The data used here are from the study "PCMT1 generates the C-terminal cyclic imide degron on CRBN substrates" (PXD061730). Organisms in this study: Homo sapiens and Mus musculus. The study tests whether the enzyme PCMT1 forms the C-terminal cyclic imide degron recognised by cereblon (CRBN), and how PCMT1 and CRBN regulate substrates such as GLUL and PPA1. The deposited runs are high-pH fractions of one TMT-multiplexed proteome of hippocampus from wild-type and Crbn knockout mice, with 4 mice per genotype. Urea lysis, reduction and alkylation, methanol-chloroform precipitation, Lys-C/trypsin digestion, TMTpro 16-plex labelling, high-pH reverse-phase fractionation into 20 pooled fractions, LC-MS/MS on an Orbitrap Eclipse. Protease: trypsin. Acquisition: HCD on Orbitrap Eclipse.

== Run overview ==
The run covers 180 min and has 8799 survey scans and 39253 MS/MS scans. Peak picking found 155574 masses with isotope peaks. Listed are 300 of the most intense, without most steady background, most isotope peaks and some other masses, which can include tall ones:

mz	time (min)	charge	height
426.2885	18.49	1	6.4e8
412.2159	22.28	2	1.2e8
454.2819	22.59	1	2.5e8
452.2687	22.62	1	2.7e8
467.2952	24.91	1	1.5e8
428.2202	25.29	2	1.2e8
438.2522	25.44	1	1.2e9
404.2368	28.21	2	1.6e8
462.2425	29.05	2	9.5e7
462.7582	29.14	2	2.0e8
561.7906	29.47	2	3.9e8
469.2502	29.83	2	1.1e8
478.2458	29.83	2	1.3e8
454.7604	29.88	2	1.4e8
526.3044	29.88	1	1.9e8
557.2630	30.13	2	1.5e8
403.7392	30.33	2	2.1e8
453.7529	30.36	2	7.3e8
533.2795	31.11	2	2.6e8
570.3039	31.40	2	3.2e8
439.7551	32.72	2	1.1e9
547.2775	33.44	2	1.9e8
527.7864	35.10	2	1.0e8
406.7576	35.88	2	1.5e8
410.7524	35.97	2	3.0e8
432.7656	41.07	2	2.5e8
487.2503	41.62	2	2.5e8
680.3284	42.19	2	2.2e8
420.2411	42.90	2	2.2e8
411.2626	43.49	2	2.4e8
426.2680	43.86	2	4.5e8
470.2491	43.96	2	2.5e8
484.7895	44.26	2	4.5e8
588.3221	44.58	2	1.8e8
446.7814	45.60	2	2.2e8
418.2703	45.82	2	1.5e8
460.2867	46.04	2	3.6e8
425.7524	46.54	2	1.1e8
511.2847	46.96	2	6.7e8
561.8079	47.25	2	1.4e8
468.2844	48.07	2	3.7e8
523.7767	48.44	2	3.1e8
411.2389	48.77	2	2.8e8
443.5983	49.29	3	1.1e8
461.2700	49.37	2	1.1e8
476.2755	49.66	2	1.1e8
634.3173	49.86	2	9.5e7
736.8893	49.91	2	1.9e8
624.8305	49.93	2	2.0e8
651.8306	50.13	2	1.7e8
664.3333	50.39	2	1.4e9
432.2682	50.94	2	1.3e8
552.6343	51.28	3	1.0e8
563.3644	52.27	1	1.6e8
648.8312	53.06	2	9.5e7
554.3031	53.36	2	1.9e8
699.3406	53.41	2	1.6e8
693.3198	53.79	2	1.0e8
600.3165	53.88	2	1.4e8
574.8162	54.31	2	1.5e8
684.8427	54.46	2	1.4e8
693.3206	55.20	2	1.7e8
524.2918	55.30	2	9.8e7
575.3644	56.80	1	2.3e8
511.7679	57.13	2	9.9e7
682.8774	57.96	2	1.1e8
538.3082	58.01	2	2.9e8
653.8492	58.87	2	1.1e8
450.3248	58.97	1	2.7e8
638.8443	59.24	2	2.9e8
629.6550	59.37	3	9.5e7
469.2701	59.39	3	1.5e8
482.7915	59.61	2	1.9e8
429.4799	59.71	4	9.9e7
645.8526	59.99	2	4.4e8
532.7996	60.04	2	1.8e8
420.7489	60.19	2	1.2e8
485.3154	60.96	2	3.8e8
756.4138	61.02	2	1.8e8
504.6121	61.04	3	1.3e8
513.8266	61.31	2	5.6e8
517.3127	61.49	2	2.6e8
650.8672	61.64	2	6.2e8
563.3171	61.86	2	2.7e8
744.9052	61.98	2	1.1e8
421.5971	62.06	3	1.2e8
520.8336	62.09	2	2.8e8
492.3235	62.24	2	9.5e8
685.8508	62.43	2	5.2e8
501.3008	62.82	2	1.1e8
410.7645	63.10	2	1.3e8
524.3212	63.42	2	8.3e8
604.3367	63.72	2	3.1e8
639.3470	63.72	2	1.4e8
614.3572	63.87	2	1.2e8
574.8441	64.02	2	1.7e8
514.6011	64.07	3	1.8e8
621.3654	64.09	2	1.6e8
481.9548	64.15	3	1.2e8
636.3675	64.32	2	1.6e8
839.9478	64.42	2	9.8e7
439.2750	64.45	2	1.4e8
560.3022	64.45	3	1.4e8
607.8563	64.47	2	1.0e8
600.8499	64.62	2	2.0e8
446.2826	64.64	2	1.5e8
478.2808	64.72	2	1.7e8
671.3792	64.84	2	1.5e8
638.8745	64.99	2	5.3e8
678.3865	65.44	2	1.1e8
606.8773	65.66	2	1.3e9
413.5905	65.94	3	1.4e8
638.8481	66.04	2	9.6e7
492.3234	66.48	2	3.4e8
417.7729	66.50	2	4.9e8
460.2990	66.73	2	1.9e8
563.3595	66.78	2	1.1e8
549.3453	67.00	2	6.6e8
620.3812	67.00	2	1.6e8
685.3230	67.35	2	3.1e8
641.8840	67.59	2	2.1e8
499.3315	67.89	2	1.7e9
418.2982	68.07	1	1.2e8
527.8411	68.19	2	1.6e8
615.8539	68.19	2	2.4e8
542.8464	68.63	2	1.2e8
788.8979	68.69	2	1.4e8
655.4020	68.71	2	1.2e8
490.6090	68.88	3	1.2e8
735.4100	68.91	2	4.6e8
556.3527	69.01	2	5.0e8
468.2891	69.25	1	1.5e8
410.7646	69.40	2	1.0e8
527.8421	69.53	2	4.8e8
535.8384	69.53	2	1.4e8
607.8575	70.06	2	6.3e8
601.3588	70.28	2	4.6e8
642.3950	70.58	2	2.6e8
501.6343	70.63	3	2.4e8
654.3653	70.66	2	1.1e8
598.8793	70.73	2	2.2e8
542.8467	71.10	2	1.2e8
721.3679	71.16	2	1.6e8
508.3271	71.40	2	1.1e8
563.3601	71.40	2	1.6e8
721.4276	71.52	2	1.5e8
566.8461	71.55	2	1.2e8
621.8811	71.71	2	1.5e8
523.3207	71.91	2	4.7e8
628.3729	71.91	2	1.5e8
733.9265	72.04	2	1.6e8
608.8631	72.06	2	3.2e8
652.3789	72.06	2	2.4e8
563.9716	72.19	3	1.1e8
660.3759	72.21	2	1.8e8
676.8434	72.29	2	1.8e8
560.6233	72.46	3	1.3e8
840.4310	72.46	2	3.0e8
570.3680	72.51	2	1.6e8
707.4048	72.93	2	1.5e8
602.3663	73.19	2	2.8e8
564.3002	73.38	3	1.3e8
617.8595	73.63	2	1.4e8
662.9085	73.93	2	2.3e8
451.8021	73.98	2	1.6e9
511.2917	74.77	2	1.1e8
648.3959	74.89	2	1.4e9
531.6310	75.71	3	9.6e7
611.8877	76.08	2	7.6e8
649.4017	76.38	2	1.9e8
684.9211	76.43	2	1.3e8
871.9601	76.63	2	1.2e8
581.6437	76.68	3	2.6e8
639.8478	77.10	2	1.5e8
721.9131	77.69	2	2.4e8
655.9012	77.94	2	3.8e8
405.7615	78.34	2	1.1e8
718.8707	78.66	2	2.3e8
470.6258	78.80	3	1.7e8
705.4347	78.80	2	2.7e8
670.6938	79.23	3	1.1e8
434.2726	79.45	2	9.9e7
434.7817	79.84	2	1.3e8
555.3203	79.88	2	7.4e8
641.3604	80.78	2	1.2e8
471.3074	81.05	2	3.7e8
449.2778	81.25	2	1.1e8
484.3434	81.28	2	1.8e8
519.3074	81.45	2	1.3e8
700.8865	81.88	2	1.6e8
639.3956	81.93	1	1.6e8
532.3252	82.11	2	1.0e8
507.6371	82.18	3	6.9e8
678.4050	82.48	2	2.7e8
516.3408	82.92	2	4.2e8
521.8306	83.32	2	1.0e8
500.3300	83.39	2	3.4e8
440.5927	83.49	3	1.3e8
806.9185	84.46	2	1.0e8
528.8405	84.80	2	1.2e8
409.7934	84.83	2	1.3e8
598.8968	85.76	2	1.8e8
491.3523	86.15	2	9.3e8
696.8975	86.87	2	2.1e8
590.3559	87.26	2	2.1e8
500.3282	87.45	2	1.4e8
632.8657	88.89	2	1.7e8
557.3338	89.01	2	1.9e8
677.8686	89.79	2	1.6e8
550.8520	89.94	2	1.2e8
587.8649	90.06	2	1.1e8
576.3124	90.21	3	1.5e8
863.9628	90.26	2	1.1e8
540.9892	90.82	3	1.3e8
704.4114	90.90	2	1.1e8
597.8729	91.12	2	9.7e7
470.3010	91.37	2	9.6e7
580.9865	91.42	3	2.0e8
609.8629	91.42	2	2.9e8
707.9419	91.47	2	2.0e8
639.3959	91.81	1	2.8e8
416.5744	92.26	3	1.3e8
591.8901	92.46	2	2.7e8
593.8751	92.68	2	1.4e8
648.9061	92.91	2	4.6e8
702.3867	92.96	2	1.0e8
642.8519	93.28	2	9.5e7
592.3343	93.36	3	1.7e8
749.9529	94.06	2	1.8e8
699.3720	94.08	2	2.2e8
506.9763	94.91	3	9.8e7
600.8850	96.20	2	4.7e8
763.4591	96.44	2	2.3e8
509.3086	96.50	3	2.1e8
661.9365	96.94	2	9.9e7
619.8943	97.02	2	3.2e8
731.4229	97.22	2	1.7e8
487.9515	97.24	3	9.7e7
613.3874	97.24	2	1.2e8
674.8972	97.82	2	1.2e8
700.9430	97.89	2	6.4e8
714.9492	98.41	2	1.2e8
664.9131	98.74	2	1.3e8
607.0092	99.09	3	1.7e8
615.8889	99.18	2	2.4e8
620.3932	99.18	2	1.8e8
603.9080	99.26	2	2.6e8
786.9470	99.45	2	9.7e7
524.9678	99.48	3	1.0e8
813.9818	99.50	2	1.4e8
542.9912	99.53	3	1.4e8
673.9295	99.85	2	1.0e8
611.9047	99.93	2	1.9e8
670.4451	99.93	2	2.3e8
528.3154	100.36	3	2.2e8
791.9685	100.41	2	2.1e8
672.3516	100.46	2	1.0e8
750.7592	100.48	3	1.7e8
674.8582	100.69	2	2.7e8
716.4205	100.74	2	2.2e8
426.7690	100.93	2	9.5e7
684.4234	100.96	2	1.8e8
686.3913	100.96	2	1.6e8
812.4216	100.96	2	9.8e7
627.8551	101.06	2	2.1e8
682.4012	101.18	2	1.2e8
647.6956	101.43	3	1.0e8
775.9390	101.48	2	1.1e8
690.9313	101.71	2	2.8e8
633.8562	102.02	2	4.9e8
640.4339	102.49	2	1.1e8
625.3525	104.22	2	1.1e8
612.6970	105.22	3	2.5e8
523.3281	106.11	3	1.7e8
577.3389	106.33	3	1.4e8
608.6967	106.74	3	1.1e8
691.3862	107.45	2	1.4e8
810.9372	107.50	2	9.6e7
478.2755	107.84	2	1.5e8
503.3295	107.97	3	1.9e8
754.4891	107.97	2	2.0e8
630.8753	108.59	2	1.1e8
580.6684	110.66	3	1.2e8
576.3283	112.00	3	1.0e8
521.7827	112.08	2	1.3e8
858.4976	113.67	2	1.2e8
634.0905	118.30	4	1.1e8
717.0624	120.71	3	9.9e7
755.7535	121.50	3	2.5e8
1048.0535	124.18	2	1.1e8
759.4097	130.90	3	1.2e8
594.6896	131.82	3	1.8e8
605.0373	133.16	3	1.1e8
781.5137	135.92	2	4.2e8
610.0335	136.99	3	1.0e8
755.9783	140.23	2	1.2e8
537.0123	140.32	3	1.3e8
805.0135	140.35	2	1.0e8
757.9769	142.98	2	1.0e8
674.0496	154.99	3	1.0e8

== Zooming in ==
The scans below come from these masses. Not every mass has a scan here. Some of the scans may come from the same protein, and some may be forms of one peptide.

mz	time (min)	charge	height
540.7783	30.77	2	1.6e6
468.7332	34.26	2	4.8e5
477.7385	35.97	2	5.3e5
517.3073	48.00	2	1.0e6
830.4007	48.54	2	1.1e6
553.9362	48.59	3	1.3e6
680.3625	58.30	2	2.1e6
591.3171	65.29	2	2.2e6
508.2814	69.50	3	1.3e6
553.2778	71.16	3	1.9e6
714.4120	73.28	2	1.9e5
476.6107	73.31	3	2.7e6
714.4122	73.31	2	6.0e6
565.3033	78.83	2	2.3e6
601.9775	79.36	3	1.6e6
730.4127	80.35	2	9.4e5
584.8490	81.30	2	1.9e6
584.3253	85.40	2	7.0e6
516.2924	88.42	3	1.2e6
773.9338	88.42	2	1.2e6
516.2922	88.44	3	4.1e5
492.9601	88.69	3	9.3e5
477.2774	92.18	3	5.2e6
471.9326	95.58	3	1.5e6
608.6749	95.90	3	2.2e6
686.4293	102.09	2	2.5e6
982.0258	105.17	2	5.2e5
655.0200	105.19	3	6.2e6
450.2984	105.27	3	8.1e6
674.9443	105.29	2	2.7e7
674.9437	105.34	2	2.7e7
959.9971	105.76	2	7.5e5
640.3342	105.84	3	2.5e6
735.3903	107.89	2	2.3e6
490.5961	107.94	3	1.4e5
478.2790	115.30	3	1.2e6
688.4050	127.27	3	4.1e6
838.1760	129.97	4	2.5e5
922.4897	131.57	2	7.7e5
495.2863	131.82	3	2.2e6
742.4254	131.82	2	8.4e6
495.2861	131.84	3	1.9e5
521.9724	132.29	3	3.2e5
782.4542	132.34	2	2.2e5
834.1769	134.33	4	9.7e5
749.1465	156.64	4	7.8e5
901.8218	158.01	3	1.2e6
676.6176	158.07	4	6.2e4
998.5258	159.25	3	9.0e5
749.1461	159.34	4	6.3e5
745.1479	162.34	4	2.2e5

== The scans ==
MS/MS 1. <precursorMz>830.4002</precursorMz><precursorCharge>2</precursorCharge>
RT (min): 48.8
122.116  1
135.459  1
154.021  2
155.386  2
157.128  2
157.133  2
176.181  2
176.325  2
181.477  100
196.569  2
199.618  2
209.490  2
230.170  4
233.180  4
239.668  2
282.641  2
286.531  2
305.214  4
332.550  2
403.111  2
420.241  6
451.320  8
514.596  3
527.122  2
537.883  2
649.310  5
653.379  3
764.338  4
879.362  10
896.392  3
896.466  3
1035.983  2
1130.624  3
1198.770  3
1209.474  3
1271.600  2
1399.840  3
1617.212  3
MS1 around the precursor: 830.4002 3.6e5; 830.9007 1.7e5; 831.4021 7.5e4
Rank 1: (+304.21)-DNDDDQSDK(+304.21) (confidence 0.99)
Annotated peaks:
305.214: whole tag
420.241: b1
451.320: y1
649.310: b3
653.379: y3
764.338: b4
879.362: b5
896.466: y5
1209.474: b8

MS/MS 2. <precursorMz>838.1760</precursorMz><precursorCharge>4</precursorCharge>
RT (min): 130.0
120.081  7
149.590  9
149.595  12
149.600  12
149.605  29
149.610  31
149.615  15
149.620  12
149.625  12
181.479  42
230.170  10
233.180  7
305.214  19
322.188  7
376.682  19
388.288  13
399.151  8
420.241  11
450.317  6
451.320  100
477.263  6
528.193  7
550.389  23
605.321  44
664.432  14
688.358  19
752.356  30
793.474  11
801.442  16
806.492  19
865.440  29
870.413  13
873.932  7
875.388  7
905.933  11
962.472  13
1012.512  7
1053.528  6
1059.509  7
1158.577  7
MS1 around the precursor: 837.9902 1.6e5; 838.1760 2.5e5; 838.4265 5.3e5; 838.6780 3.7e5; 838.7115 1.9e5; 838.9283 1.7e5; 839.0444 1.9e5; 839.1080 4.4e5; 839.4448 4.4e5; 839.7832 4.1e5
Rank 1: (+304.21)-DGQM(+15.99)LPGEDEPLHALVTANTM(+15.99)ENVK(+304.21) (confidence 0.99)
Annotated peaks:
305.214: whole tag
322.188: LHA internal
399.151: PGED internal
420.241: b1
451.320: y1
477.263: b2
528.193: PGEDE internal
550.389: y2
605.321: b3
664.432: y3
688.358: b4-CH4SO
752.356: b4
793.474: y4
801.442: b5-CH4SO
865.440: b5
870.413: b13++
905.933: b14++
962.472: b15++
1053.528: b17-H2O++

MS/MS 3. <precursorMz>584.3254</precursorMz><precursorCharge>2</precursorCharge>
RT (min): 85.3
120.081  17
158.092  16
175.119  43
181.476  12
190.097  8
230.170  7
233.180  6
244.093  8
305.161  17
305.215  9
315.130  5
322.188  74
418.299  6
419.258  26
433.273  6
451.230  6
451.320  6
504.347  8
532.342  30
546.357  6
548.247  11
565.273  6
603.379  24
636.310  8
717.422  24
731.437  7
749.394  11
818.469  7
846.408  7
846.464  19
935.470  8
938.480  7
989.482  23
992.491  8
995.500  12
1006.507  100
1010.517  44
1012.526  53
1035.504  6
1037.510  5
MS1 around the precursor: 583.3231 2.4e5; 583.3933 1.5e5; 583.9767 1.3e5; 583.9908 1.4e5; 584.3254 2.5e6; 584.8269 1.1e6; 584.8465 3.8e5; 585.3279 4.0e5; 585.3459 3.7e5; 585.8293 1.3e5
Rank 1: (+304.21)-NLANEFR (confidence 0.99)
Annotated peaks:
120.081: Imm-F
158.092: y1-NH3
175.119: y1
244.093: NE internal
305.161: y2-NH3
305.215: whole tag
315.130: ANE internal
322.188: y2
419.258: b1
451.230: y3
504.347: a2
532.342: b2
548.247: y4-NH3
565.273: y4
603.379: b3
636.310: y5
717.422: b4
749.394: y6
818.469: a5
846.464: b5

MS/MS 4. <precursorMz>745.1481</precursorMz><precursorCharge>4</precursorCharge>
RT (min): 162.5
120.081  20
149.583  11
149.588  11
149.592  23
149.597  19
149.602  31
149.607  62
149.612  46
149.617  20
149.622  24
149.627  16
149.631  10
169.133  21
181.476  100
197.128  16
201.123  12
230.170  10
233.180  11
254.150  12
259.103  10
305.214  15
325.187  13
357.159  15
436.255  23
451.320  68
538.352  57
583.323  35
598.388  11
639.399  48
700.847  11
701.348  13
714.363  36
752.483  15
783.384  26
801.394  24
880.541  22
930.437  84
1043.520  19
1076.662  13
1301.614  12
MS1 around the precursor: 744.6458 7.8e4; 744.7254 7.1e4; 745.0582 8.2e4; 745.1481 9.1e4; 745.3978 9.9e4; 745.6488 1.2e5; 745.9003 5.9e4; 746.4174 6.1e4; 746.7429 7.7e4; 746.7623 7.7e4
Rank 1: (+304.21)-MFMSELSGNVIDIC(+57.02)PVGALTSK(+304.21) (confidence 0.99)
Annotated peaks:
120.081: Imm-F
169.133: PV-CO internal
197.128: PV internal
201.123: LS internal
254.150: PVG internal
259.103: SGN internal
305.214: whole tag
325.187: PVGA internal
357.159: C(+57.02)PV internal
436.255: b1
451.320: y1
538.352: y2
583.323: b2
639.399: y3
714.363: b3
752.483: y4
783.384: b4-H2O
801.394: b4
880.541: y6
930.437: b5
1043.520: b6
1076.662: y8
1301.614: b9

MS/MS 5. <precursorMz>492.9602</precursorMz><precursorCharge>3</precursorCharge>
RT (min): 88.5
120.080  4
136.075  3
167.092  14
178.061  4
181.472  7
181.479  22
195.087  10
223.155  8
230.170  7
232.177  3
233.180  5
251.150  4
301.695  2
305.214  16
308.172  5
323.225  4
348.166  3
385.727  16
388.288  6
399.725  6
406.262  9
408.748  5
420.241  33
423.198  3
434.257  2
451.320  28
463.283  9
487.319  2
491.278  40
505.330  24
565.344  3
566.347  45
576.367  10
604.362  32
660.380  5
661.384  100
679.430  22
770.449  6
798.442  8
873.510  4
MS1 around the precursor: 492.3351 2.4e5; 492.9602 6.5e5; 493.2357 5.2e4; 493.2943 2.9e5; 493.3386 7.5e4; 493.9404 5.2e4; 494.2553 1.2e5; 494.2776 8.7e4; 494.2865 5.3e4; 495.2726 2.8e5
Rank 1: (+304.21)-N(+0.98)ALGHIDK(+304.21) (confidence 0.99)
Annotated peaks:
167.092: GH-CO internal
195.087: GH internal
223.155: HI-CO internal
251.150: HI internal
305.214: whole tag
308.172: LGH internal
399.725: b5++
408.748: y4++
420.241: b1
423.198: GHID internal
451.320: y1
463.283: a2
491.278: b2
566.347: y2
576.367: a3
604.362: b3
661.384: b4
679.430: y3
770.449: a5
798.442: b5
873.510: y5

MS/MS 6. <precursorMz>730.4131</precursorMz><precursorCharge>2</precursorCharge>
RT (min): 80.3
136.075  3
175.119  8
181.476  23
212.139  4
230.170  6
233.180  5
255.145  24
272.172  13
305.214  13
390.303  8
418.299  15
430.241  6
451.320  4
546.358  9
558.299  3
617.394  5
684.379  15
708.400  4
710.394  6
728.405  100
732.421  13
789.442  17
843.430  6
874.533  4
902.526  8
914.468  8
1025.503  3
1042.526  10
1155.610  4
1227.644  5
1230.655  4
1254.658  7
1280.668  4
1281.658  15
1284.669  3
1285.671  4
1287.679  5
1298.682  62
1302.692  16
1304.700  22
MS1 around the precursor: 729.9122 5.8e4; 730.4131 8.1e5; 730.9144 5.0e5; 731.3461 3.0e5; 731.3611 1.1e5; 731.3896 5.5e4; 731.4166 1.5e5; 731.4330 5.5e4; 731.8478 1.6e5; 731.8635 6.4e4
Rank 1: (+304.21)-LQADGLQGTPR (confidence 0.99)
Annotated peaks:
175.119: y1
255.145: y2-NH3
272.172: y2
305.214: whole tag
390.303: a1
418.299: b1
430.241: y4
546.358: b2
558.299: y5
617.394: b3
710.394: y7-H2O
728.405: y7
732.421: b4
789.442: b5
843.430: y8
874.533: a6
902.526: b6
914.468: y9
1025.503: y10-NH3
1042.526: y10

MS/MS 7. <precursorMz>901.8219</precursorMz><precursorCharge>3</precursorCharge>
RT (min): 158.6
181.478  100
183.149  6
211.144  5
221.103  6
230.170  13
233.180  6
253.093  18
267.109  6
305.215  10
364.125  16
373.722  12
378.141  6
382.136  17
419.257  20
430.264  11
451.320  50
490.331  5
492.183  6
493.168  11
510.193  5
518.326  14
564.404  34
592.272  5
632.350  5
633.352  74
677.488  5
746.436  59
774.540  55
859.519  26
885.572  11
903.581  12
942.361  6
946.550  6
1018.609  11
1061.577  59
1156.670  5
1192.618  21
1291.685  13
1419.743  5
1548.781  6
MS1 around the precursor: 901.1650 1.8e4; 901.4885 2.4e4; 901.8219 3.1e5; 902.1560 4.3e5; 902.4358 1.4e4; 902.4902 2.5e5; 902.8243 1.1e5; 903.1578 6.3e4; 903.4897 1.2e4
Rank 1: (+304.21)-NVDLLSDMVQEHDEPILK(+304.21) (confidence 0.99)
Annotated peaks:
183.149: PI-CO internal
211.144: PI internal
253.093: HD internal
267.109: EH internal
305.215: whole tag
364.125: EHD-H2O internal
382.136: EHD internal
419.257: b1
451.320: y1
490.331: a2
510.193: QEHD internal
518.326: b2
564.404: y2
633.352: b3
677.488: y3
746.436: b4
774.540: y4
859.519: b5
885.572: y5-H2O
903.581: y5
946.550: b6
1018.609: y6
1061.577: b7
1192.618: b8
1291.685: b9
1419.743: b10
1548.781: b11

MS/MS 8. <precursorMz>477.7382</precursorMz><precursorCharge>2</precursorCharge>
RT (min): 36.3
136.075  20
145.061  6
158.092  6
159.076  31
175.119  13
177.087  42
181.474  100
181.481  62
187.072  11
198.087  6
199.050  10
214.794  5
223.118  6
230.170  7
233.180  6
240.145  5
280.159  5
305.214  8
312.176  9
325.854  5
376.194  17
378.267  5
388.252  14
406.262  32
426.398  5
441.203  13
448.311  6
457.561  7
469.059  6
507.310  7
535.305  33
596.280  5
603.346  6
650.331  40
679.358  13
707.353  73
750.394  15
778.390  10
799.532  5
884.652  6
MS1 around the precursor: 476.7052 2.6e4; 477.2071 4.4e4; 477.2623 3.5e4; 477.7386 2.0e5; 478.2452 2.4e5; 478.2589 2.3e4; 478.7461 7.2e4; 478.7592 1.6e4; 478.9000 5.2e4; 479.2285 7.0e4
Rank 1: (+304.21)-TEN(+0.98)GASA (confidence 0.98)
Annotated peaks:
159.076: y2-H2O
177.087: y2
305.214: whole tag
378.267: a1
406.262: b1
507.310: a2
535.305: b2
650.331: b3
679.358: a4
707.353: b4
750.394: a5
778.390: b5

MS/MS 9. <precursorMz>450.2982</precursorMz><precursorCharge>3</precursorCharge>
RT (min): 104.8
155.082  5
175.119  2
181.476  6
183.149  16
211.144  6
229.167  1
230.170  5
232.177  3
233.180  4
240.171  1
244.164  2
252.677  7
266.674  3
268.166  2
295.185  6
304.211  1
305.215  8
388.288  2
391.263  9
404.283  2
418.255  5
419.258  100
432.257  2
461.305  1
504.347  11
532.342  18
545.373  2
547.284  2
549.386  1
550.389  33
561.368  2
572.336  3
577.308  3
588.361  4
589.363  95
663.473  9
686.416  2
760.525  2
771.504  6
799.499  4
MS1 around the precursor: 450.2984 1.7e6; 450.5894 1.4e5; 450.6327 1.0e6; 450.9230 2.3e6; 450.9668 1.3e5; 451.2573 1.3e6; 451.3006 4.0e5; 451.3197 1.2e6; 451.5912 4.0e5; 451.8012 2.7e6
Rank 1: (+304.21)-NIGPLVK(+304.21) (confidence 0.99)
Annotated peaks:
155.082: GP internal
183.149: PL-CO internal
211.144: PL internal
268.166: IGP internal
305.215: whole tag
391.263: a1
419.258: b1
504.347: a2
532.342: b2
550.389: y2
561.368: a3
572.336: b3-NH3
589.363: b3
663.473: y3
686.416: b4
760.525: y4
771.504: a5
799.499: b5

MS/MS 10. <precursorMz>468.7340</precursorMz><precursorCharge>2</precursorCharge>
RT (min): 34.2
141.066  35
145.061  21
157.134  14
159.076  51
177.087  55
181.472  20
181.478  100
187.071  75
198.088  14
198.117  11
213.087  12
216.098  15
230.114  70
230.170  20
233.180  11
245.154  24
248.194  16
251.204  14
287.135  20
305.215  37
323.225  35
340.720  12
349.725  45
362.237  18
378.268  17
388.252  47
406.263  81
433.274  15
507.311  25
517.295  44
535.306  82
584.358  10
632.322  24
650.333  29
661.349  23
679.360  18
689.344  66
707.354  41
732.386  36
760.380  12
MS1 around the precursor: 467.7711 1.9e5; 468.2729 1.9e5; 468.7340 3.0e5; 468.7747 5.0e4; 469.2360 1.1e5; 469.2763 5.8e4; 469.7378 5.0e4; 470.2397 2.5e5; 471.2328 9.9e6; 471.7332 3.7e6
Against scan 8, this peptide measures about 18.01 Da lighter. Recurring here: scan 8's b1, b2 and y2. Moved by the same mass: that scan's b3 to 632.322, b4 to 689.344, b5 to 760.380.
Rank 1: (+304.21)-TEN(-17.03)GASA (confidence 0.75); none of these (confidence 0.25)
Annotated peaks:
159.076: y2-H2O
177.087: y2
198.088: GAS-H2O internal
216.098: GAS internal
230.114: y3-H2O
287.135: y4-H2O
305.215: whole tag
378.268: a1
406.263: b1
507.311: a2
517.295: b2-H2O
535.306: b2
632.322: b3
661.349: a4
689.344: b4
732.386: a5
760.380: b5

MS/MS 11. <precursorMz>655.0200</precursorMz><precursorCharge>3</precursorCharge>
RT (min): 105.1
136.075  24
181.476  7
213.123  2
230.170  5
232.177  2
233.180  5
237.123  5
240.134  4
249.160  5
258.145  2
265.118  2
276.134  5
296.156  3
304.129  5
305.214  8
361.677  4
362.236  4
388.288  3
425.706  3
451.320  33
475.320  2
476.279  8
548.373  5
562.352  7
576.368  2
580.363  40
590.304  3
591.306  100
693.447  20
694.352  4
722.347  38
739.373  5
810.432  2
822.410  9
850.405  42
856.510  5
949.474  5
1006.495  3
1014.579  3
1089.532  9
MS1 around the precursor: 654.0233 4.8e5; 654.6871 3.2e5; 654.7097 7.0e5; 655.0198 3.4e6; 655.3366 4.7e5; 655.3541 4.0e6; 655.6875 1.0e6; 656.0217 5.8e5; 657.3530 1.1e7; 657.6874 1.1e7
Rank 1: (+304.21)-GNDMQVGTYIEK(+304.21) (confidence 0.99)
Annotated peaks:
136.075: Imm-Y
237.123: TY-CO internal
240.134: VGT-H2O internal
258.145: VGT internal
265.118: TY internal
305.214: whole tag
362.236: b1
451.320: y1
476.279: b2
562.352: y2-H2O
580.363: y2
591.306: b3
693.447: y3
694.352: a4
722.347: b4
822.410: a5
850.405: b5
856.510: y4
949.474: b6
1006.495: b7
1014.579: y6
1089.532: b8-H2O

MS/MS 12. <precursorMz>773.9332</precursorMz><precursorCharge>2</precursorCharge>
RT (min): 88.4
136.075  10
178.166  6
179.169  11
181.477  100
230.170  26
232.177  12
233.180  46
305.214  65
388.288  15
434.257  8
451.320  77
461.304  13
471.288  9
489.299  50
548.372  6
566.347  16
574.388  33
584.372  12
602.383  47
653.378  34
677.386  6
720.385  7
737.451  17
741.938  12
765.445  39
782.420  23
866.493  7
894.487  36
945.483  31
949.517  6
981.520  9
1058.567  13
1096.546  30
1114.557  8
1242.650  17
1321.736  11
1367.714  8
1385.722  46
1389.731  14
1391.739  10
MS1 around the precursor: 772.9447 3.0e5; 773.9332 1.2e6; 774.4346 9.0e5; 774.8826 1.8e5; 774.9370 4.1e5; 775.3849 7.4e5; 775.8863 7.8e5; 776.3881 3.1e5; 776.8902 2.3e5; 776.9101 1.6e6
Rank 1: (+304.21)-PSLYESDK(+304.21) (confidence 0.99)
Annotated peaks:
136.075: Imm-Y
305.214: whole tag
451.320: y1
461.304: a2
471.288: b2-H2O
489.299: b2
566.347: y2
574.388: a3
584.372: b3-H2O
602.383: b3
653.378: y3
737.451: a4
765.445: b4
782.420: y4
866.493: a5
894.487: b5
945.483: y5
981.520: b6
1058.567: y6
1096.546: b7

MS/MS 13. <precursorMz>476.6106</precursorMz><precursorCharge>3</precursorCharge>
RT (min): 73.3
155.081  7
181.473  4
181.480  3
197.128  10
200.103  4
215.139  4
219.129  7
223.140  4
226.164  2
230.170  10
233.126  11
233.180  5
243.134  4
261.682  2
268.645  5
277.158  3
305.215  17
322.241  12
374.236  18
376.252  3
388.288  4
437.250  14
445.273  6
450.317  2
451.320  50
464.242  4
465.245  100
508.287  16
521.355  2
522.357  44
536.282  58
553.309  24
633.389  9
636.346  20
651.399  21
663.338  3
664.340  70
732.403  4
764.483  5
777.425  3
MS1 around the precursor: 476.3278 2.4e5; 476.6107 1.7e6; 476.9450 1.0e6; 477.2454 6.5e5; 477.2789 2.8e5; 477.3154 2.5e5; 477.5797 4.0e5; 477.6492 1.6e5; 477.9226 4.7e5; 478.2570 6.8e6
Rank 1: (+304.21)-C(+57.02)AQIEAK(+304.21) (confidence 0.99)
Annotated peaks:
200.103: AQ internal
215.139: IE-CO internal
226.164: y1++
243.134: IE internal
261.682: y2++
305.215: whole tag
374.236: y4-NH3++
437.250: a1
451.320: y1
465.245: b1
508.287: a2
522.357: y2
536.282: b2
633.389: y3-H2O
636.346: a3
651.399: y3
664.340: b3
764.483: y4
777.425: b4

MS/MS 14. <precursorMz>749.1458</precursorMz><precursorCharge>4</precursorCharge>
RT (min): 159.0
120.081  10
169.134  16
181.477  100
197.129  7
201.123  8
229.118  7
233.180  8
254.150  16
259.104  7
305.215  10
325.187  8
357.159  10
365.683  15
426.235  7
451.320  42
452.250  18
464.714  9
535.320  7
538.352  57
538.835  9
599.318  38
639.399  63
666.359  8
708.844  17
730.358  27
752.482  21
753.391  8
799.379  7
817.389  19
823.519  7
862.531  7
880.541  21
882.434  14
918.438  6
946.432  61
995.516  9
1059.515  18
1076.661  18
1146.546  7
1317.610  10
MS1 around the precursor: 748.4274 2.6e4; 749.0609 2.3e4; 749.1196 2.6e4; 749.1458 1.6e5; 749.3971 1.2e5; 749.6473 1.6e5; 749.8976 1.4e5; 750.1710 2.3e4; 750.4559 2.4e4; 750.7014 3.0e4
Relative to scan 4, the neutral mass is about 15.99 Da heavier. Shared peaks include that scan's y1, y2, y3, y4, y6 and y8. Shifted by that mass: scan 4's b1 to 452.250, b2 to 599.318, b3 to 730.358, b4 to 817.389, b5 to 946.432.
Rank 1: (+304.21)-M(+15.99)FMSELSGNVIDIC(+57.02)PVGALTSK(+304.21) (confidence 0.98)
Annotated peaks:
120.081: Imm-F
169.134: PV-CO internal
197.129: PV internal
201.123: LS internal
229.118: ID internal
254.150: PVG internal
259.104: SGN internal
305.215: whole tag
325.187: PVGA internal
357.159: C(+57.02)PV internal
451.320: y1
452.250: b1
535.320: b2-CH4SO
538.352: y2
538.835: y8++
599.318: b2
639.399: y3
666.359: b3-CH4SO
730.358: b3
752.482: y4
753.391: b4-CH4SO
799.379: b4-H2O
817.389: b4
823.519: y5
862.531: y6-H2O
880.541: y6
882.434: b5-CH4SO
918.438: a5
946.432: b5
995.516: b6-CH4SO
1059.515: b6
1076.661: y8
1146.546: b7
1317.610: b9

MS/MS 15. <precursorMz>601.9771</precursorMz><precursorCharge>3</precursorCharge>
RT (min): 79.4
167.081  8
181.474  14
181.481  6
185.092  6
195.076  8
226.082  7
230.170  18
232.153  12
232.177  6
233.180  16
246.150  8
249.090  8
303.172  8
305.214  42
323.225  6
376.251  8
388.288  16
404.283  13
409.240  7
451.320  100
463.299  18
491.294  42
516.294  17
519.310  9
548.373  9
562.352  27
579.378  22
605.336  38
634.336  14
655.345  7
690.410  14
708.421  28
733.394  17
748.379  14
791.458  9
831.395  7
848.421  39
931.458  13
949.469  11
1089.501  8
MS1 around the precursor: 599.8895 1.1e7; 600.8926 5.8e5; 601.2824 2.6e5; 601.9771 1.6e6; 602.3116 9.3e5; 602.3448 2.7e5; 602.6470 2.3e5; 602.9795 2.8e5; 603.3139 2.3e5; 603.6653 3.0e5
Rank 1: (+304.21)-WNQDTM(+15.99)EQK(+304.21) (confidence 0.99)
Annotated peaks:
249.090: TM(+15.99) internal
305.214: whole tag
451.320: y1
463.299: a1
491.294: b1
562.352: y2-NH3
579.378: y2
605.336: b2
690.410: y3-H2O
708.421: y3
733.394: b3
791.458: y4-CH4SO
831.395: b4-NH3
848.421: b4
931.458: b5-H2O
949.469: b5

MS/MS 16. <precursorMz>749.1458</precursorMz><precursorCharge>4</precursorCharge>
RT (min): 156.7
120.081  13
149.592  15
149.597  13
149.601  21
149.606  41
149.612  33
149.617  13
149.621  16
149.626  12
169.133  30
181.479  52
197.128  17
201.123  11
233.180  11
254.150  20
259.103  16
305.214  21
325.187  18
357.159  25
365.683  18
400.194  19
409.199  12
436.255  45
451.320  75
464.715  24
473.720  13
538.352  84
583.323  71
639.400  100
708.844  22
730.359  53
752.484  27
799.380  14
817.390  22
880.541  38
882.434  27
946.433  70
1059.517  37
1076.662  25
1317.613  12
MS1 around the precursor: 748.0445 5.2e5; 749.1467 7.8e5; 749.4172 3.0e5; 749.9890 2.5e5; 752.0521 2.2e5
Same precursor as scan 14, but 2 min earlier. A modification may sit on another residue here, which would move the fragments between the two sites. The peaks in common include scan 14's b6, b9, y1, y2, y3, y4, y6 and y8.
Rank 1: (+304.21)-MFM(+15.99)SELSGNVIDIC(+57.02)PVGALTSK(+304.21) (confidence 0.99)
Annotated peaks:
120.081: Imm-F
169.133: PV-CO internal
197.128: PV internal
201.123: LS internal
254.150: PVG internal
259.103: SGN internal
305.214: whole tag
325.187: PVGA internal
357.159: C(+57.02)PV internal
436.255: b1
451.320: y1
538.352: y2
583.323: b2
639.400: y3
730.359: b3
752.484: y4
799.380: b4-H2O
817.390: b4
880.541: y6
882.434: b5-CH4SO
946.433: b5
1059.517: b6
1076.662: y8
1317.613: b9

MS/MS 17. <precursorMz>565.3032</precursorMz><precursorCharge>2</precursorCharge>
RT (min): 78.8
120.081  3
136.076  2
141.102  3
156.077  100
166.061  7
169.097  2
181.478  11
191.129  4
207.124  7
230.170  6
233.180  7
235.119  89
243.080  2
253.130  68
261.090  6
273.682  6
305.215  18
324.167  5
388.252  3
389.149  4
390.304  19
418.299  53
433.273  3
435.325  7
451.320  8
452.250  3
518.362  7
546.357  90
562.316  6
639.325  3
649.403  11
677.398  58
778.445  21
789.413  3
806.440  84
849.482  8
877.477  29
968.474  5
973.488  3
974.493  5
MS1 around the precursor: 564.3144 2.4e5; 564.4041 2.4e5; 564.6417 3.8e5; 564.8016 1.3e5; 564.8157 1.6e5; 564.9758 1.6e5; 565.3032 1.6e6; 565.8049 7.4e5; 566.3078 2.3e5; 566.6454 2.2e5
Rank 1: (+304.21)-LQMEAPH (confidence 0.99)
Annotated peaks:
141.102: AP-CO internal
156.077: y1
169.097: AP internal
235.119: y2-H2O
243.080: ME-H2O internal
253.130: y2
261.090: ME internal
305.215: whole tag
324.167: y3
389.149: QME internal
390.304: a1
418.299: b1
518.362: a2
546.357: b2
649.403: a3
677.398: b3
778.445: a4
789.413: b4-NH3
806.440: b4
849.482: a5
877.477: b5

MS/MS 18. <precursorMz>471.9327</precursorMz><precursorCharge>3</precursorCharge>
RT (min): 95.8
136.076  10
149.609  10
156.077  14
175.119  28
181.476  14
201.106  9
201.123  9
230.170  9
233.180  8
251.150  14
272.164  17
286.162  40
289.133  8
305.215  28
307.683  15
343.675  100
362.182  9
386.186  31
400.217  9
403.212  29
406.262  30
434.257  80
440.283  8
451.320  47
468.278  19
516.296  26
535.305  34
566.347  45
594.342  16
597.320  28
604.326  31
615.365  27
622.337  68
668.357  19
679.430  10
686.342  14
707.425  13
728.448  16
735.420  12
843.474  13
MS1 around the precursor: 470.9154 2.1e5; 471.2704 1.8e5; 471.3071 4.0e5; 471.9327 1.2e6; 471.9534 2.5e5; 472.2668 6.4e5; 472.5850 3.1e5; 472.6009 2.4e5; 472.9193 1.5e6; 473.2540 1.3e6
Rank 1: (+304.21)-EHDLVLPMR (confidence 0.99)
Annotated peaks:
175.119: y1
286.162: b2++
289.133: y2-NH3
305.215: whole tag
343.675: b3++
386.186: y3-NH3
400.217: b4++
403.212: y3
406.262: a1
434.257: b1
516.296: y4
615.365: y5
686.342: b3
728.448: y6
843.474: y7

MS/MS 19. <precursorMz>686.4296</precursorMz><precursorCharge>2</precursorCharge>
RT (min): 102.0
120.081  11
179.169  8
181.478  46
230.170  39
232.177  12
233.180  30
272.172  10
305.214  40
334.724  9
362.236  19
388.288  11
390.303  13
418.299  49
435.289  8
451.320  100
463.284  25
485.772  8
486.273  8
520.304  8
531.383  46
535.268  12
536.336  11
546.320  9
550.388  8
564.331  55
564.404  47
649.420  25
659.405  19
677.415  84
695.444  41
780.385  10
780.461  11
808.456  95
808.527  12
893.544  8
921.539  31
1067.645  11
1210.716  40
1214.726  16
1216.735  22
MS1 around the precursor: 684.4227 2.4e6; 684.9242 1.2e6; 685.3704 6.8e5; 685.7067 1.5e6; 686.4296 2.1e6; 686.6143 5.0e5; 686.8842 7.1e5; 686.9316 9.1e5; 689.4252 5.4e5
Rank 1: (+304.21)-GTTLMIK(+304.21) (confidence 0.99)
Annotated peaks:
305.214: whole tag
362.236: b1
435.289: a2
451.320: y1
463.284: b2
536.336: a3
546.320: b3-H2O
564.331: b3
564.404: y2
649.420: a4
659.405: b4-H2O
677.415: b4
695.444: y3
780.461: a5
808.456: b5
808.527: y4
893.544: a6
921.539: b6

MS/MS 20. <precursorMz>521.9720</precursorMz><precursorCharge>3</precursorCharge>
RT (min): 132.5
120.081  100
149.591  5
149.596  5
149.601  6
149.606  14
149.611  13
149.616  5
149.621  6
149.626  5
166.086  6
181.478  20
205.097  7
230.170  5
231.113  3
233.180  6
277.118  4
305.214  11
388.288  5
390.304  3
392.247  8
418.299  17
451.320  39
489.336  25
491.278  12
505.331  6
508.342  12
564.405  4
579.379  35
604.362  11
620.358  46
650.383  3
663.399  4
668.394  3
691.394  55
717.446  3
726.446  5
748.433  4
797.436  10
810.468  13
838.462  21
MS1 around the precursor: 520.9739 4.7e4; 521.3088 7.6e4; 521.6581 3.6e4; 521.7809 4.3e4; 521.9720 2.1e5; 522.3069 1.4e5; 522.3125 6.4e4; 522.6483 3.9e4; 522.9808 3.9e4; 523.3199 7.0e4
Rank 1: (+304.21)-SIDAFFGAK(+304.21) (confidence 0.99)
Annotated peaks:
120.081: Imm-F
205.097: FG internal
305.214: whole tag
392.247: b1
451.320: y1
505.331: b2
579.379: y3
620.358: b3
663.399: a4
691.394: b4
726.446: y4
810.468: a5
838.462: b5

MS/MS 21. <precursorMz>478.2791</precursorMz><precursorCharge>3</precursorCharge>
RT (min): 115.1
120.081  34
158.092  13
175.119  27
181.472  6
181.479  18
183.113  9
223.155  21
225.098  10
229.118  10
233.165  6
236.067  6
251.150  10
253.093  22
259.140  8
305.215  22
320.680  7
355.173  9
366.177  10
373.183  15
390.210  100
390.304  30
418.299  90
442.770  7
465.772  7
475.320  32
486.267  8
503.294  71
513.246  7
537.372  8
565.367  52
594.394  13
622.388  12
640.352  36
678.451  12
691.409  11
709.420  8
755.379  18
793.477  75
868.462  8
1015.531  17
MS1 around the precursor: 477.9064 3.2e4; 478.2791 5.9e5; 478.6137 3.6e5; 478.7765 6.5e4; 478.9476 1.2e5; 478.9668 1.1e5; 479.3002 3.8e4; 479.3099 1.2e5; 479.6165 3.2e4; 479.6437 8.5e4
Rank 1: (+304.21)-IFLDHIGGTR (confidence 0.99)
Annotated peaks:
120.081: Imm-F
158.092: y1-NH3
175.119: y1
223.155: HI-CO internal
225.098: DH-CO internal
229.118: LD internal
251.150: HI internal
253.093: DH internal
259.140: y2-NH3
305.215: whole tag
320.680: y6++
366.177: LDH internal
373.183: y4-NH3
390.210: y4
390.304: a1
418.299: b1
465.772: b5++
486.267: y5-NH3
503.294: y5
513.246: FLDH internal
537.372: a2
565.367: b2
640.352: y6
678.451: b3
755.379: y7
793.477: b4
868.462: y8
1015.531: y9

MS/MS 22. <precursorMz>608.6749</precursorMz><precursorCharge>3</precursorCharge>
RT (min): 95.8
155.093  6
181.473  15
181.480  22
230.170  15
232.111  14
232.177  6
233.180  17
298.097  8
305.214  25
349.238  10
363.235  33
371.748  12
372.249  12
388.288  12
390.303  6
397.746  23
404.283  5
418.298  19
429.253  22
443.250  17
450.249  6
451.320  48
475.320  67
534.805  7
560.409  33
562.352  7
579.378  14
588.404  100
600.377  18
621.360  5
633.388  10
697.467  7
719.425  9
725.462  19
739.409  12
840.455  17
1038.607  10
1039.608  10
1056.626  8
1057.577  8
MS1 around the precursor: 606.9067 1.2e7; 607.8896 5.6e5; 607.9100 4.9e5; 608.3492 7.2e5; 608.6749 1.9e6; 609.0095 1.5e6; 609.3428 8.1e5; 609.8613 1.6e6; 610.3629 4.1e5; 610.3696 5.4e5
Rank 1: (+304.21)-LGIHC(+57.02)VTC(+57.02)QK(+304.21) (confidence 0.99)
Annotated peaks:
298.097: HC(+57.02) internal
305.214: whole tag
363.235: b4++
390.303: a1
418.298: b1
443.250: b5++
451.320: y1
475.320: b2
560.409: a3
562.352: y2-NH3
579.378: y2
588.404: b3
697.467: a4
725.462: b4
739.409: y3
840.455: y4

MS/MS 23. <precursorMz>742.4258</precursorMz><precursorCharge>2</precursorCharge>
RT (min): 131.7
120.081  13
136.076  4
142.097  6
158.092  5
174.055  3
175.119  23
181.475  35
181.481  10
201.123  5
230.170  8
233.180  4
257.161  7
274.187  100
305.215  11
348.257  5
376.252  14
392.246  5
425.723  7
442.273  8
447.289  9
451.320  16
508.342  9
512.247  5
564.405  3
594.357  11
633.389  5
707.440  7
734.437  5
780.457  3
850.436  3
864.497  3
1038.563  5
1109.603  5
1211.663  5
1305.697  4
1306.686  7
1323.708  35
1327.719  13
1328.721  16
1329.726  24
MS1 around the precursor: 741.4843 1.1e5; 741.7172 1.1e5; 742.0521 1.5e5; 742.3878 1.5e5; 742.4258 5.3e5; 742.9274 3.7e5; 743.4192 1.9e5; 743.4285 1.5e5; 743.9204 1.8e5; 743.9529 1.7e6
Rank 1: (+304.21)-AAFLSSLTDVR (confidence 0.99)
Annotated peaks:
120.081: Imm-F
158.092: y1-NH3
175.119: y1
201.123: LS internal
257.161: y2-NH3
274.187: y2
305.215: whole tag
348.257: a1
376.252: b1
447.289: b2
594.357: b3
707.440: b4

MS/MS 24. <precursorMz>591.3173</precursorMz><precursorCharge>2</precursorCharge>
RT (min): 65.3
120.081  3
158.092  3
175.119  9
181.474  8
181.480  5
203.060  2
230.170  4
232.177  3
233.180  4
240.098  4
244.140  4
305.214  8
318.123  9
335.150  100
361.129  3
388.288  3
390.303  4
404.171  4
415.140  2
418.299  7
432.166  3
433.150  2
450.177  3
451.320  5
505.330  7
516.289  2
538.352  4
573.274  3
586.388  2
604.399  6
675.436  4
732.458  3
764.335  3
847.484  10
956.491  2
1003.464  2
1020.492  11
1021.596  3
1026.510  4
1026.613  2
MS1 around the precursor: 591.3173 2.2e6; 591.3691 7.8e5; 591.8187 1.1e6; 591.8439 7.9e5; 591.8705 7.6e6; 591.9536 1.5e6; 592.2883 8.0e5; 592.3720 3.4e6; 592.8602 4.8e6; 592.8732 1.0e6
Rank 1: (+304.21)-LSVAGN(+0.98)C(+57.02)R (confidence 0.99)
Annotated peaks:
158.092: y1-NH3
175.119: y1
305.214: whole tag
318.123: y2-NH3
335.150: y2
390.303: a1
418.299: b1
432.166: y3-H2O
433.150: y3-NH3
450.177: y3
505.330: b2
586.388: b3-H2O
604.399: b3
675.436: b4
732.458: b5
764.335: y7
847.484: b6

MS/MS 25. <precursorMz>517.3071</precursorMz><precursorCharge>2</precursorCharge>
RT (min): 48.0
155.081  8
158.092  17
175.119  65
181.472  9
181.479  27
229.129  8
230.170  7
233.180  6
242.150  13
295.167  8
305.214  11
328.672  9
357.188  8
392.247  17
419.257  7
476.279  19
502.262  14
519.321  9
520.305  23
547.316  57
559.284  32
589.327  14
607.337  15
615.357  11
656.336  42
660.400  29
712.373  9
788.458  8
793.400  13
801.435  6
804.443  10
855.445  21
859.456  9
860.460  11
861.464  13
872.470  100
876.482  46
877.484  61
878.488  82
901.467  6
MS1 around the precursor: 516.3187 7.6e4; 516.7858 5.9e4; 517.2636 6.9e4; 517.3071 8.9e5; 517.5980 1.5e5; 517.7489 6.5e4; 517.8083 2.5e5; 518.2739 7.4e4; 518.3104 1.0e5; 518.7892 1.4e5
Rank 1: (+304.21)-NGALQAR (confidence 0.99)
Annotated peaks:
158.092: y1-NH3
175.119: y1
229.129: y2-NH3
242.150: GAL internal
305.214: whole tag
357.188: y3-NH3
419.257: b1
476.279: b2
519.321: a3
547.316: b3
615.357: y6
660.400: b4
788.458: b5

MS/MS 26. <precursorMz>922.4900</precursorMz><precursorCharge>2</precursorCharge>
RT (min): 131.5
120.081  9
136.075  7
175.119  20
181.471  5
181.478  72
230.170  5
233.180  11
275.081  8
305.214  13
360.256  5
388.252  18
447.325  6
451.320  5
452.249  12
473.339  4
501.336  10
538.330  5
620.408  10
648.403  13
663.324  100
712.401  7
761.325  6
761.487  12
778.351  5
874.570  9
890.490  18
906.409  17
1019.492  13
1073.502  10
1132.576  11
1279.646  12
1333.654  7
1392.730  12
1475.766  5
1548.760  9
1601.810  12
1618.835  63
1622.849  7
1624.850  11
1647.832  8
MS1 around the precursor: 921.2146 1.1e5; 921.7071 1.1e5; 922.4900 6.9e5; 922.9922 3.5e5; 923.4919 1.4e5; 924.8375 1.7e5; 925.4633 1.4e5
Rank 1: (+304.21)-M(+15.99)LFLLGADGGC(+57.02)ITR (confidence 0.99)
Annotated peaks:
120.081: Imm-F
175.119: y1
275.081: GGC(+57.02) internal
305.214: whole tag
452.249: b1
501.336: b2-CH4SO
648.403: b3-CH4SO
663.324: y6
712.401: b3
761.325: y7-NH3
761.487: b4-CH4SO
778.351: y7
874.570: b5-CH4SO
890.490: precursor-CH4SO++
906.409: y9
1019.492: y10
1132.576: y11
1279.646: y12
1392.730: y13

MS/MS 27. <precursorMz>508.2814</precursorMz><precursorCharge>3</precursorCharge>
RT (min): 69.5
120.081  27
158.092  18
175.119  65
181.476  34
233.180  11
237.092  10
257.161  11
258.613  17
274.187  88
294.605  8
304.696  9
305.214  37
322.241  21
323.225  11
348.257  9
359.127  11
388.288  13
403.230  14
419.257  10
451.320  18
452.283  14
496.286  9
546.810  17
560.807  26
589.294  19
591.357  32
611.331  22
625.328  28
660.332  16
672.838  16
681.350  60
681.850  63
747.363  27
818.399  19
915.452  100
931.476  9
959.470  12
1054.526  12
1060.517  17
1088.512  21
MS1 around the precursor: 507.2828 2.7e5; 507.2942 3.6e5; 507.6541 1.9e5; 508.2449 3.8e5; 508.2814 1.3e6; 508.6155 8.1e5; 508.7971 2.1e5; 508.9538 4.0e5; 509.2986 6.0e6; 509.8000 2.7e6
Rank 1: (+304.21)-FRPASAGEEVR (confidence 0.99)
Annotated peaks:
120.081: Imm-F
158.092: y1-NH3
175.119: y1
257.161: y2-NH3
274.187: y2
304.696: b2++
305.214: whole tag
403.230: y3
452.283: b1
496.286: b7++
560.807: b8++
589.294: y5
591.357: b2-NH3
625.328: b9++
660.332: y6
747.363: y7
818.399: y8
915.452: y9
1054.526: y10-NH3

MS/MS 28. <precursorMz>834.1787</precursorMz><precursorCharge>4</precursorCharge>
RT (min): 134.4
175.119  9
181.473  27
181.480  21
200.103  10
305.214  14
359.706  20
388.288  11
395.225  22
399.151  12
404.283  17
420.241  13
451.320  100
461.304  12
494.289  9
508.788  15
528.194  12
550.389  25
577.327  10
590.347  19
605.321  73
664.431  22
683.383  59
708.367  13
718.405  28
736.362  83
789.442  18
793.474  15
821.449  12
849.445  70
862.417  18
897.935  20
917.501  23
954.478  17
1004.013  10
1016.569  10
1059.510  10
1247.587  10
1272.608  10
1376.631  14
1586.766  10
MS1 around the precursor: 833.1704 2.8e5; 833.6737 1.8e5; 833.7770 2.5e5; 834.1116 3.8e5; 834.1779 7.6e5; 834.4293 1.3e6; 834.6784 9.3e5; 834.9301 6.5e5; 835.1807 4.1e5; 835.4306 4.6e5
Against scan 2, the neutral mass is about 15.99 Da lighter. Shared peaks include scan 2's b1, b3, y1, y2, y3 and y4. Moved by the same mass, divided by the ion's charge: scan 2's b4 to 736.362, b5 to 849.445, b13++ to 862.417, b14++ to 897.935, b15++ to 954.478.
Rank 1: (+304.21)-DGQMLPGEDEPLHALVTANTM(+15.99)ENVK(+304.21) (confidence 0.99)
Annotated peaks:
305.214: whole tag
399.151: PGED internal
420.241: b1
451.320: y1
528.194: PGEDE internal
550.389: y2
577.327: a3
605.321: b3
664.431: y3
708.367: a4
736.362: b4
793.474: y4
821.449: a5
849.445: b5
862.417: b13++
897.935: b14++
954.478: b15++
1004.013: b16++
1247.587: b9
1376.631: b10
1586.766: b12

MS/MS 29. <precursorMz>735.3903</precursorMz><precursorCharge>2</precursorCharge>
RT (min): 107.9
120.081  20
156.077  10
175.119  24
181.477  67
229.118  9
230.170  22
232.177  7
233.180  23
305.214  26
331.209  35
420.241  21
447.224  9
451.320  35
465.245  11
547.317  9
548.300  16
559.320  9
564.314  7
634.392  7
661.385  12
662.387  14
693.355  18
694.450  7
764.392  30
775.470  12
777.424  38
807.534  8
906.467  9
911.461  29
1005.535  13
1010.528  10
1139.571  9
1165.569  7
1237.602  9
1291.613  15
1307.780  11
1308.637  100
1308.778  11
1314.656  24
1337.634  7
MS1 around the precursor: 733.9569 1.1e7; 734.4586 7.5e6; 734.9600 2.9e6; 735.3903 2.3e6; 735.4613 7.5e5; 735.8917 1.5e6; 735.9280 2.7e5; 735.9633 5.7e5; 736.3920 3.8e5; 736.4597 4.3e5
Rank 1: (+304.21)-C(+57.02)VEAFVEVGR (confidence 0.99)
Annotated peaks:
120.081: Imm-F
175.119: y1
305.214: whole tag
331.209: y3
447.224: VEAF internal
465.245: b1
559.320: y5
564.314: b2
693.355: b3
764.392: b4
777.424: y7
906.467: y8
911.461: b5
1005.535: y9
1010.528: b6
1139.571: b7

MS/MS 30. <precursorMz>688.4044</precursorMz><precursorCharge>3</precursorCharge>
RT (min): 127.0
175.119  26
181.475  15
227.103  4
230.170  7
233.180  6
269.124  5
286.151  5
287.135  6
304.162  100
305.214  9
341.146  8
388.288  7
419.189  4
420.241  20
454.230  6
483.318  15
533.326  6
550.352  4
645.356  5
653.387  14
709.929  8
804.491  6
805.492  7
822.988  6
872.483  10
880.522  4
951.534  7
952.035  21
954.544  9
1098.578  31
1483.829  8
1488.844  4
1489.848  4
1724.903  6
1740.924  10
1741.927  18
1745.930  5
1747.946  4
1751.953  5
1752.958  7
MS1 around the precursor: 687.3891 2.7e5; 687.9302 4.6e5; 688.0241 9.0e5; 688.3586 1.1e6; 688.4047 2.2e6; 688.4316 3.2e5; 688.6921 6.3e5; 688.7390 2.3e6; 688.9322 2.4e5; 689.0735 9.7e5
Rank 1: (+304.21)-DLK(+304.21)PENLLLDER (confidence 0.95)
Annotated peaks:
175.119: y1
227.103: PE internal
286.151: y2-H2O
287.135: y2-NH3
304.162: y2
305.214: whole tag
341.146: PEN internal
419.189: y3
420.241: b1
454.230: PENL internal
483.318: b3++
533.326: b2
645.356: y5
653.387: b6++
709.929: b7++
872.483: y7
880.522: b10++
1098.578: y9

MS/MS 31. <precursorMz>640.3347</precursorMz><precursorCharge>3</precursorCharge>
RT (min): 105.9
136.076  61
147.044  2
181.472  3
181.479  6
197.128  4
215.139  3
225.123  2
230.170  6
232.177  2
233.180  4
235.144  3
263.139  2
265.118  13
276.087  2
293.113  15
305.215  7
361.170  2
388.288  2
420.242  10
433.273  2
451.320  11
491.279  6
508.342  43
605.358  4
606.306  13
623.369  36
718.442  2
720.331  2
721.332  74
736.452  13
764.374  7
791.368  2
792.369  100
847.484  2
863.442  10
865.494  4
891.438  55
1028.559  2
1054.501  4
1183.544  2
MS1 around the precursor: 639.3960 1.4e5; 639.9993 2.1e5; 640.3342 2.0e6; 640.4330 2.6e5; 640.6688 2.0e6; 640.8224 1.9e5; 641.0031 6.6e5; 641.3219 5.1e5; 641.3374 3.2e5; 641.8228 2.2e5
Rank 1: (+304.21)-DADDAVYELDGK(+304.21) (confidence 0.99)
Annotated peaks:
136.076: Imm-Y
235.144: VY-CO internal
263.139: VY internal
265.118: YE-CO internal
293.113: YE internal
305.215: whole tag
420.242: b1
451.320: y1
491.279: b2
508.342: y2
605.358: y3-H2O
606.306: b3
623.369: y3
718.442: y4-H2O
721.332: b4
736.452: y4
764.374: a5
792.369: b5
847.484: y5-H2O
863.442: a6
865.494: y5
891.438: b6
1028.559: y6
1054.501: b7
1183.544: b8

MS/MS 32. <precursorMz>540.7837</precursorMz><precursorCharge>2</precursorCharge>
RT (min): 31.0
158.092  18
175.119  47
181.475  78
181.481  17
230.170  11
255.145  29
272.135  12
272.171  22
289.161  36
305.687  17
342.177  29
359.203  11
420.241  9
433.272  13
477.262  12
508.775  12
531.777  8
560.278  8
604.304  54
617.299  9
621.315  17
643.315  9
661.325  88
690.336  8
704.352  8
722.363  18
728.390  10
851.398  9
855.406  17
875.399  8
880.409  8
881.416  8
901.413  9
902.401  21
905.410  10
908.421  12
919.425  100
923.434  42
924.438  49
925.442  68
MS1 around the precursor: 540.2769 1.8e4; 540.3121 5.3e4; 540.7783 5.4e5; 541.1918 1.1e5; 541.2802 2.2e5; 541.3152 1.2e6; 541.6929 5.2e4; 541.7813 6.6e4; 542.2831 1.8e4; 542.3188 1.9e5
Rank 1: (+304.21)-DGSGTPSR (confidence 0.95)
Annotated peaks:
158.092: y1-NH3
175.119: y1
342.177: y3-NH3
359.203: y3
420.241: b1
477.262: b2
531.777: precursor-H2O++
604.304: y6
621.315: b4
643.315: y7-H2O
661.325: y7
704.352: b5-H2O
722.363: b5

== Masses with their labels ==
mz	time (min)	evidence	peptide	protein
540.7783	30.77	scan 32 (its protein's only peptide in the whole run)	(+304.21)-DGSGTPSR	Srrm2 (rests on one peptide)
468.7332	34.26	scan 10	(+304.21)-TEN(-17.03)GASA (uncertain)	Ptms, if the peptide is right
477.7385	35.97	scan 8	(+304.21)-TEN(+0.98)GASA	Ptms
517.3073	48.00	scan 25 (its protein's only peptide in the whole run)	(+304.21)-NGALQAR	Exoc2 (or a close relative) (rests on one peptide)
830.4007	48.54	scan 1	(+304.21)-DNDDDQSDK(+304.21)	Cep170
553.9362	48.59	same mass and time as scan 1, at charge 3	(+304.21)-DNDDDQSDK(+304.21)	Cep170
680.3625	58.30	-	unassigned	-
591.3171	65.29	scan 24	(+304.21)-LSVAGN(+0.98)C(+57.02)R	Ndufs1
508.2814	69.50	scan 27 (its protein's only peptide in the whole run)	(+304.21)-FRPASAGEEVR	Tor1aip1 (rests on one peptide)
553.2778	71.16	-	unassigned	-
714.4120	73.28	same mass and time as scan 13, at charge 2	(+304.21)-C(+57.02)AQIEAK(+304.21)	Nap1l1
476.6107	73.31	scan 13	(+304.21)-C(+57.02)AQIEAK(+304.21)	Nap1l1
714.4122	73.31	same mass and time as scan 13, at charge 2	(+304.21)-C(+57.02)AQIEAK(+304.21)	Nap1l1
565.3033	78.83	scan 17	(+304.21)-LQMEAPH	Eif4a1
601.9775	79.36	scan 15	(+304.21)-WNQDTM(+15.99)EQK(+304.21)	Sf1
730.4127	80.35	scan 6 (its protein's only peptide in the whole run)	(+304.21)-LQADGLQGTPR	Slc25a29 (rests on one peptide)
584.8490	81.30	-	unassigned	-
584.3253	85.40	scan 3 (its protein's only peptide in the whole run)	(+304.21)-NLANEFR	Eef1akmt1 (rests on one peptide)
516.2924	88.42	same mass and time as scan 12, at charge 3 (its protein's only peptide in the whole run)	(+304.21)-PSLYESDK(+304.21)	Als2 (rests on one peptide)
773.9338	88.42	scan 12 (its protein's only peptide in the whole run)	(+304.21)-PSLYESDK(+304.21)	Als2 (rests on one peptide)
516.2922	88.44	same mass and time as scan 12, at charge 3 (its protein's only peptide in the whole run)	(+304.21)-PSLYESDK(+304.21)	Als2 (rests on one peptide)
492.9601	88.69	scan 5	(+304.21)-N(+0.98)ALGHIDK(+304.21)	Cep170
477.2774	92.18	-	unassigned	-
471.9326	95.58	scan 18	(+304.21)-EHDLVLPMR	Fasn
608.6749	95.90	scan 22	(+304.21)-LGIHC(+57.02)VTC(+57.02)QK(+304.21)	Brsk2
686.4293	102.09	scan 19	(+304.21)-GTTLMIK(+304.21)	Trappc5
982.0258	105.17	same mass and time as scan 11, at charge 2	(+304.21)-GNDMQVGTYIEK(+304.21)	Ndufs1
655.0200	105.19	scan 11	(+304.21)-GNDMQVGTYIEK(+304.21)	Ndufs1
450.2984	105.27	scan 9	(+304.21)-NIGPLVK(+304.21)	Ndufs1
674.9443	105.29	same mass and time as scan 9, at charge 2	(+304.21)-NIGPLVK(+304.21)	Ndufs1
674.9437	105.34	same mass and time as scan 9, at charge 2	(+304.21)-NIGPLVK(+304.21)	Ndufs1
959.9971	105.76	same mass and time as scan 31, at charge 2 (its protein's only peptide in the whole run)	(+304.21)-DADDAVYELDGK(+304.21)	Srsf5 (rests on one peptide)
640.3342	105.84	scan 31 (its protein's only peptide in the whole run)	(+304.21)-DADDAVYELDGK(+304.21)	Srsf5 (rests on one peptide)
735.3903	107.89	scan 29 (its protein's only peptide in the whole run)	(+304.21)-C(+57.02)VEAFVEVGR	Gcat (rests on one peptide)
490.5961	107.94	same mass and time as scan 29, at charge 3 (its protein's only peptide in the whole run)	(+304.21)-C(+57.02)VEAFVEVGR	Gcat (rests on one peptide)
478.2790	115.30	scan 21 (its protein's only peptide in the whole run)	(+304.21)-IFLDHIGGTR	Ypel5 (rests on one peptide)
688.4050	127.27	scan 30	(+304.21)-DLK(+304.21)PENLLLDER	Brsk2 (or a close relative)
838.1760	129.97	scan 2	(+304.21)-DGQM(+15.99)LPGEDEPLHALVTANTM(+15.99)ENVK(+304.21)	Sf1
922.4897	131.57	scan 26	(+304.21)-M(+15.99)LFLLGADGGC(+57.02)ITR	Ndufs1
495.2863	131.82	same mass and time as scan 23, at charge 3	(+304.21)-AAFLSSLTDVR	Vps51
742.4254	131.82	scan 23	(+304.21)-AAFLSSLTDVR	Vps51
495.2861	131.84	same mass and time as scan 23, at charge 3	(+304.21)-AAFLSSLTDVR	Vps51
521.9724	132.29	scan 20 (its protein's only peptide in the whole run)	(+304.21)-SIDAFFGAK(+304.21)	Rnaseh2b (rests on one peptide)
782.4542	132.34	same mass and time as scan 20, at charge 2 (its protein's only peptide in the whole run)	(+304.21)-SIDAFFGAK(+304.21)	Rnaseh2b (rests on one peptide)
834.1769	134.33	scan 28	(+304.21)-DGQMLPGEDEPLHALVTANTM(+15.99)ENVK(+304.21)	Sf1
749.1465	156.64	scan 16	(+304.21)-MFM(+15.99)SELSGNVIDIC(+57.02)PVGALTSK(+304.21)	Ndufs1
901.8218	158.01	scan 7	(+304.21)-NVDLLSDMVQEHDEPILK(+304.21)	Nap1l1
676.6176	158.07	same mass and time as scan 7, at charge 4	(+304.21)-NVDLLSDMVQEHDEPILK(+304.21)	Nap1l1
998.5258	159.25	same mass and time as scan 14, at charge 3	(+304.21)-M(+15.99)FMSELSGNVIDIC(+57.02)PVGALTSK(+304.21)	Ndufs1
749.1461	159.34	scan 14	(+304.21)-M(+15.99)FMSELSGNVIDIC(+57.02)PVGALTSK(+304.21)	Ndufs1
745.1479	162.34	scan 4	(+304.21)-MFMSELSGNVIDIC(+57.02)PVGALTSK(+304.21)	Ndufs1

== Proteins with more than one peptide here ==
- Scans 1 and 5: 2 peptides of Centrosomal protein of 170 kDa (Cep170, Q6A065). These scans cover residues 488-496 and 760-767 of its 1588 residues.
- Scans 2, 15 and 28: 2 peptides of Splicing factor 1 (Sf1, Q64213). These scans cover residues 22-30 and 192-216 of its 653 residues.
- Scans 4, 9, 11, 14, 16, 24 and 26: 5 peptides of NADH-ubiquinone oxidoreductase 75 kDa subunit, mitochondrial (Ndufs1, Q91VD9). These scans cover residues 69-76, 164-170, 201-234 and 544-557 of its 727 residues.
- Scans 7 and 13: 2 peptides of Nucleosome assembly protein 1-like 1 (Nap1l1, P28656). These scans cover residues 88-94 and 177-194 of its 391 residues.
- Scans 22 and 30: 2 peptides of Serine/threonine-protein kinase BRSK2 (Brsk2, Q69Z98). These scans cover residues 36-45 and 142-153 of its 735 residues. 1 of the peptides could also come from a close relative.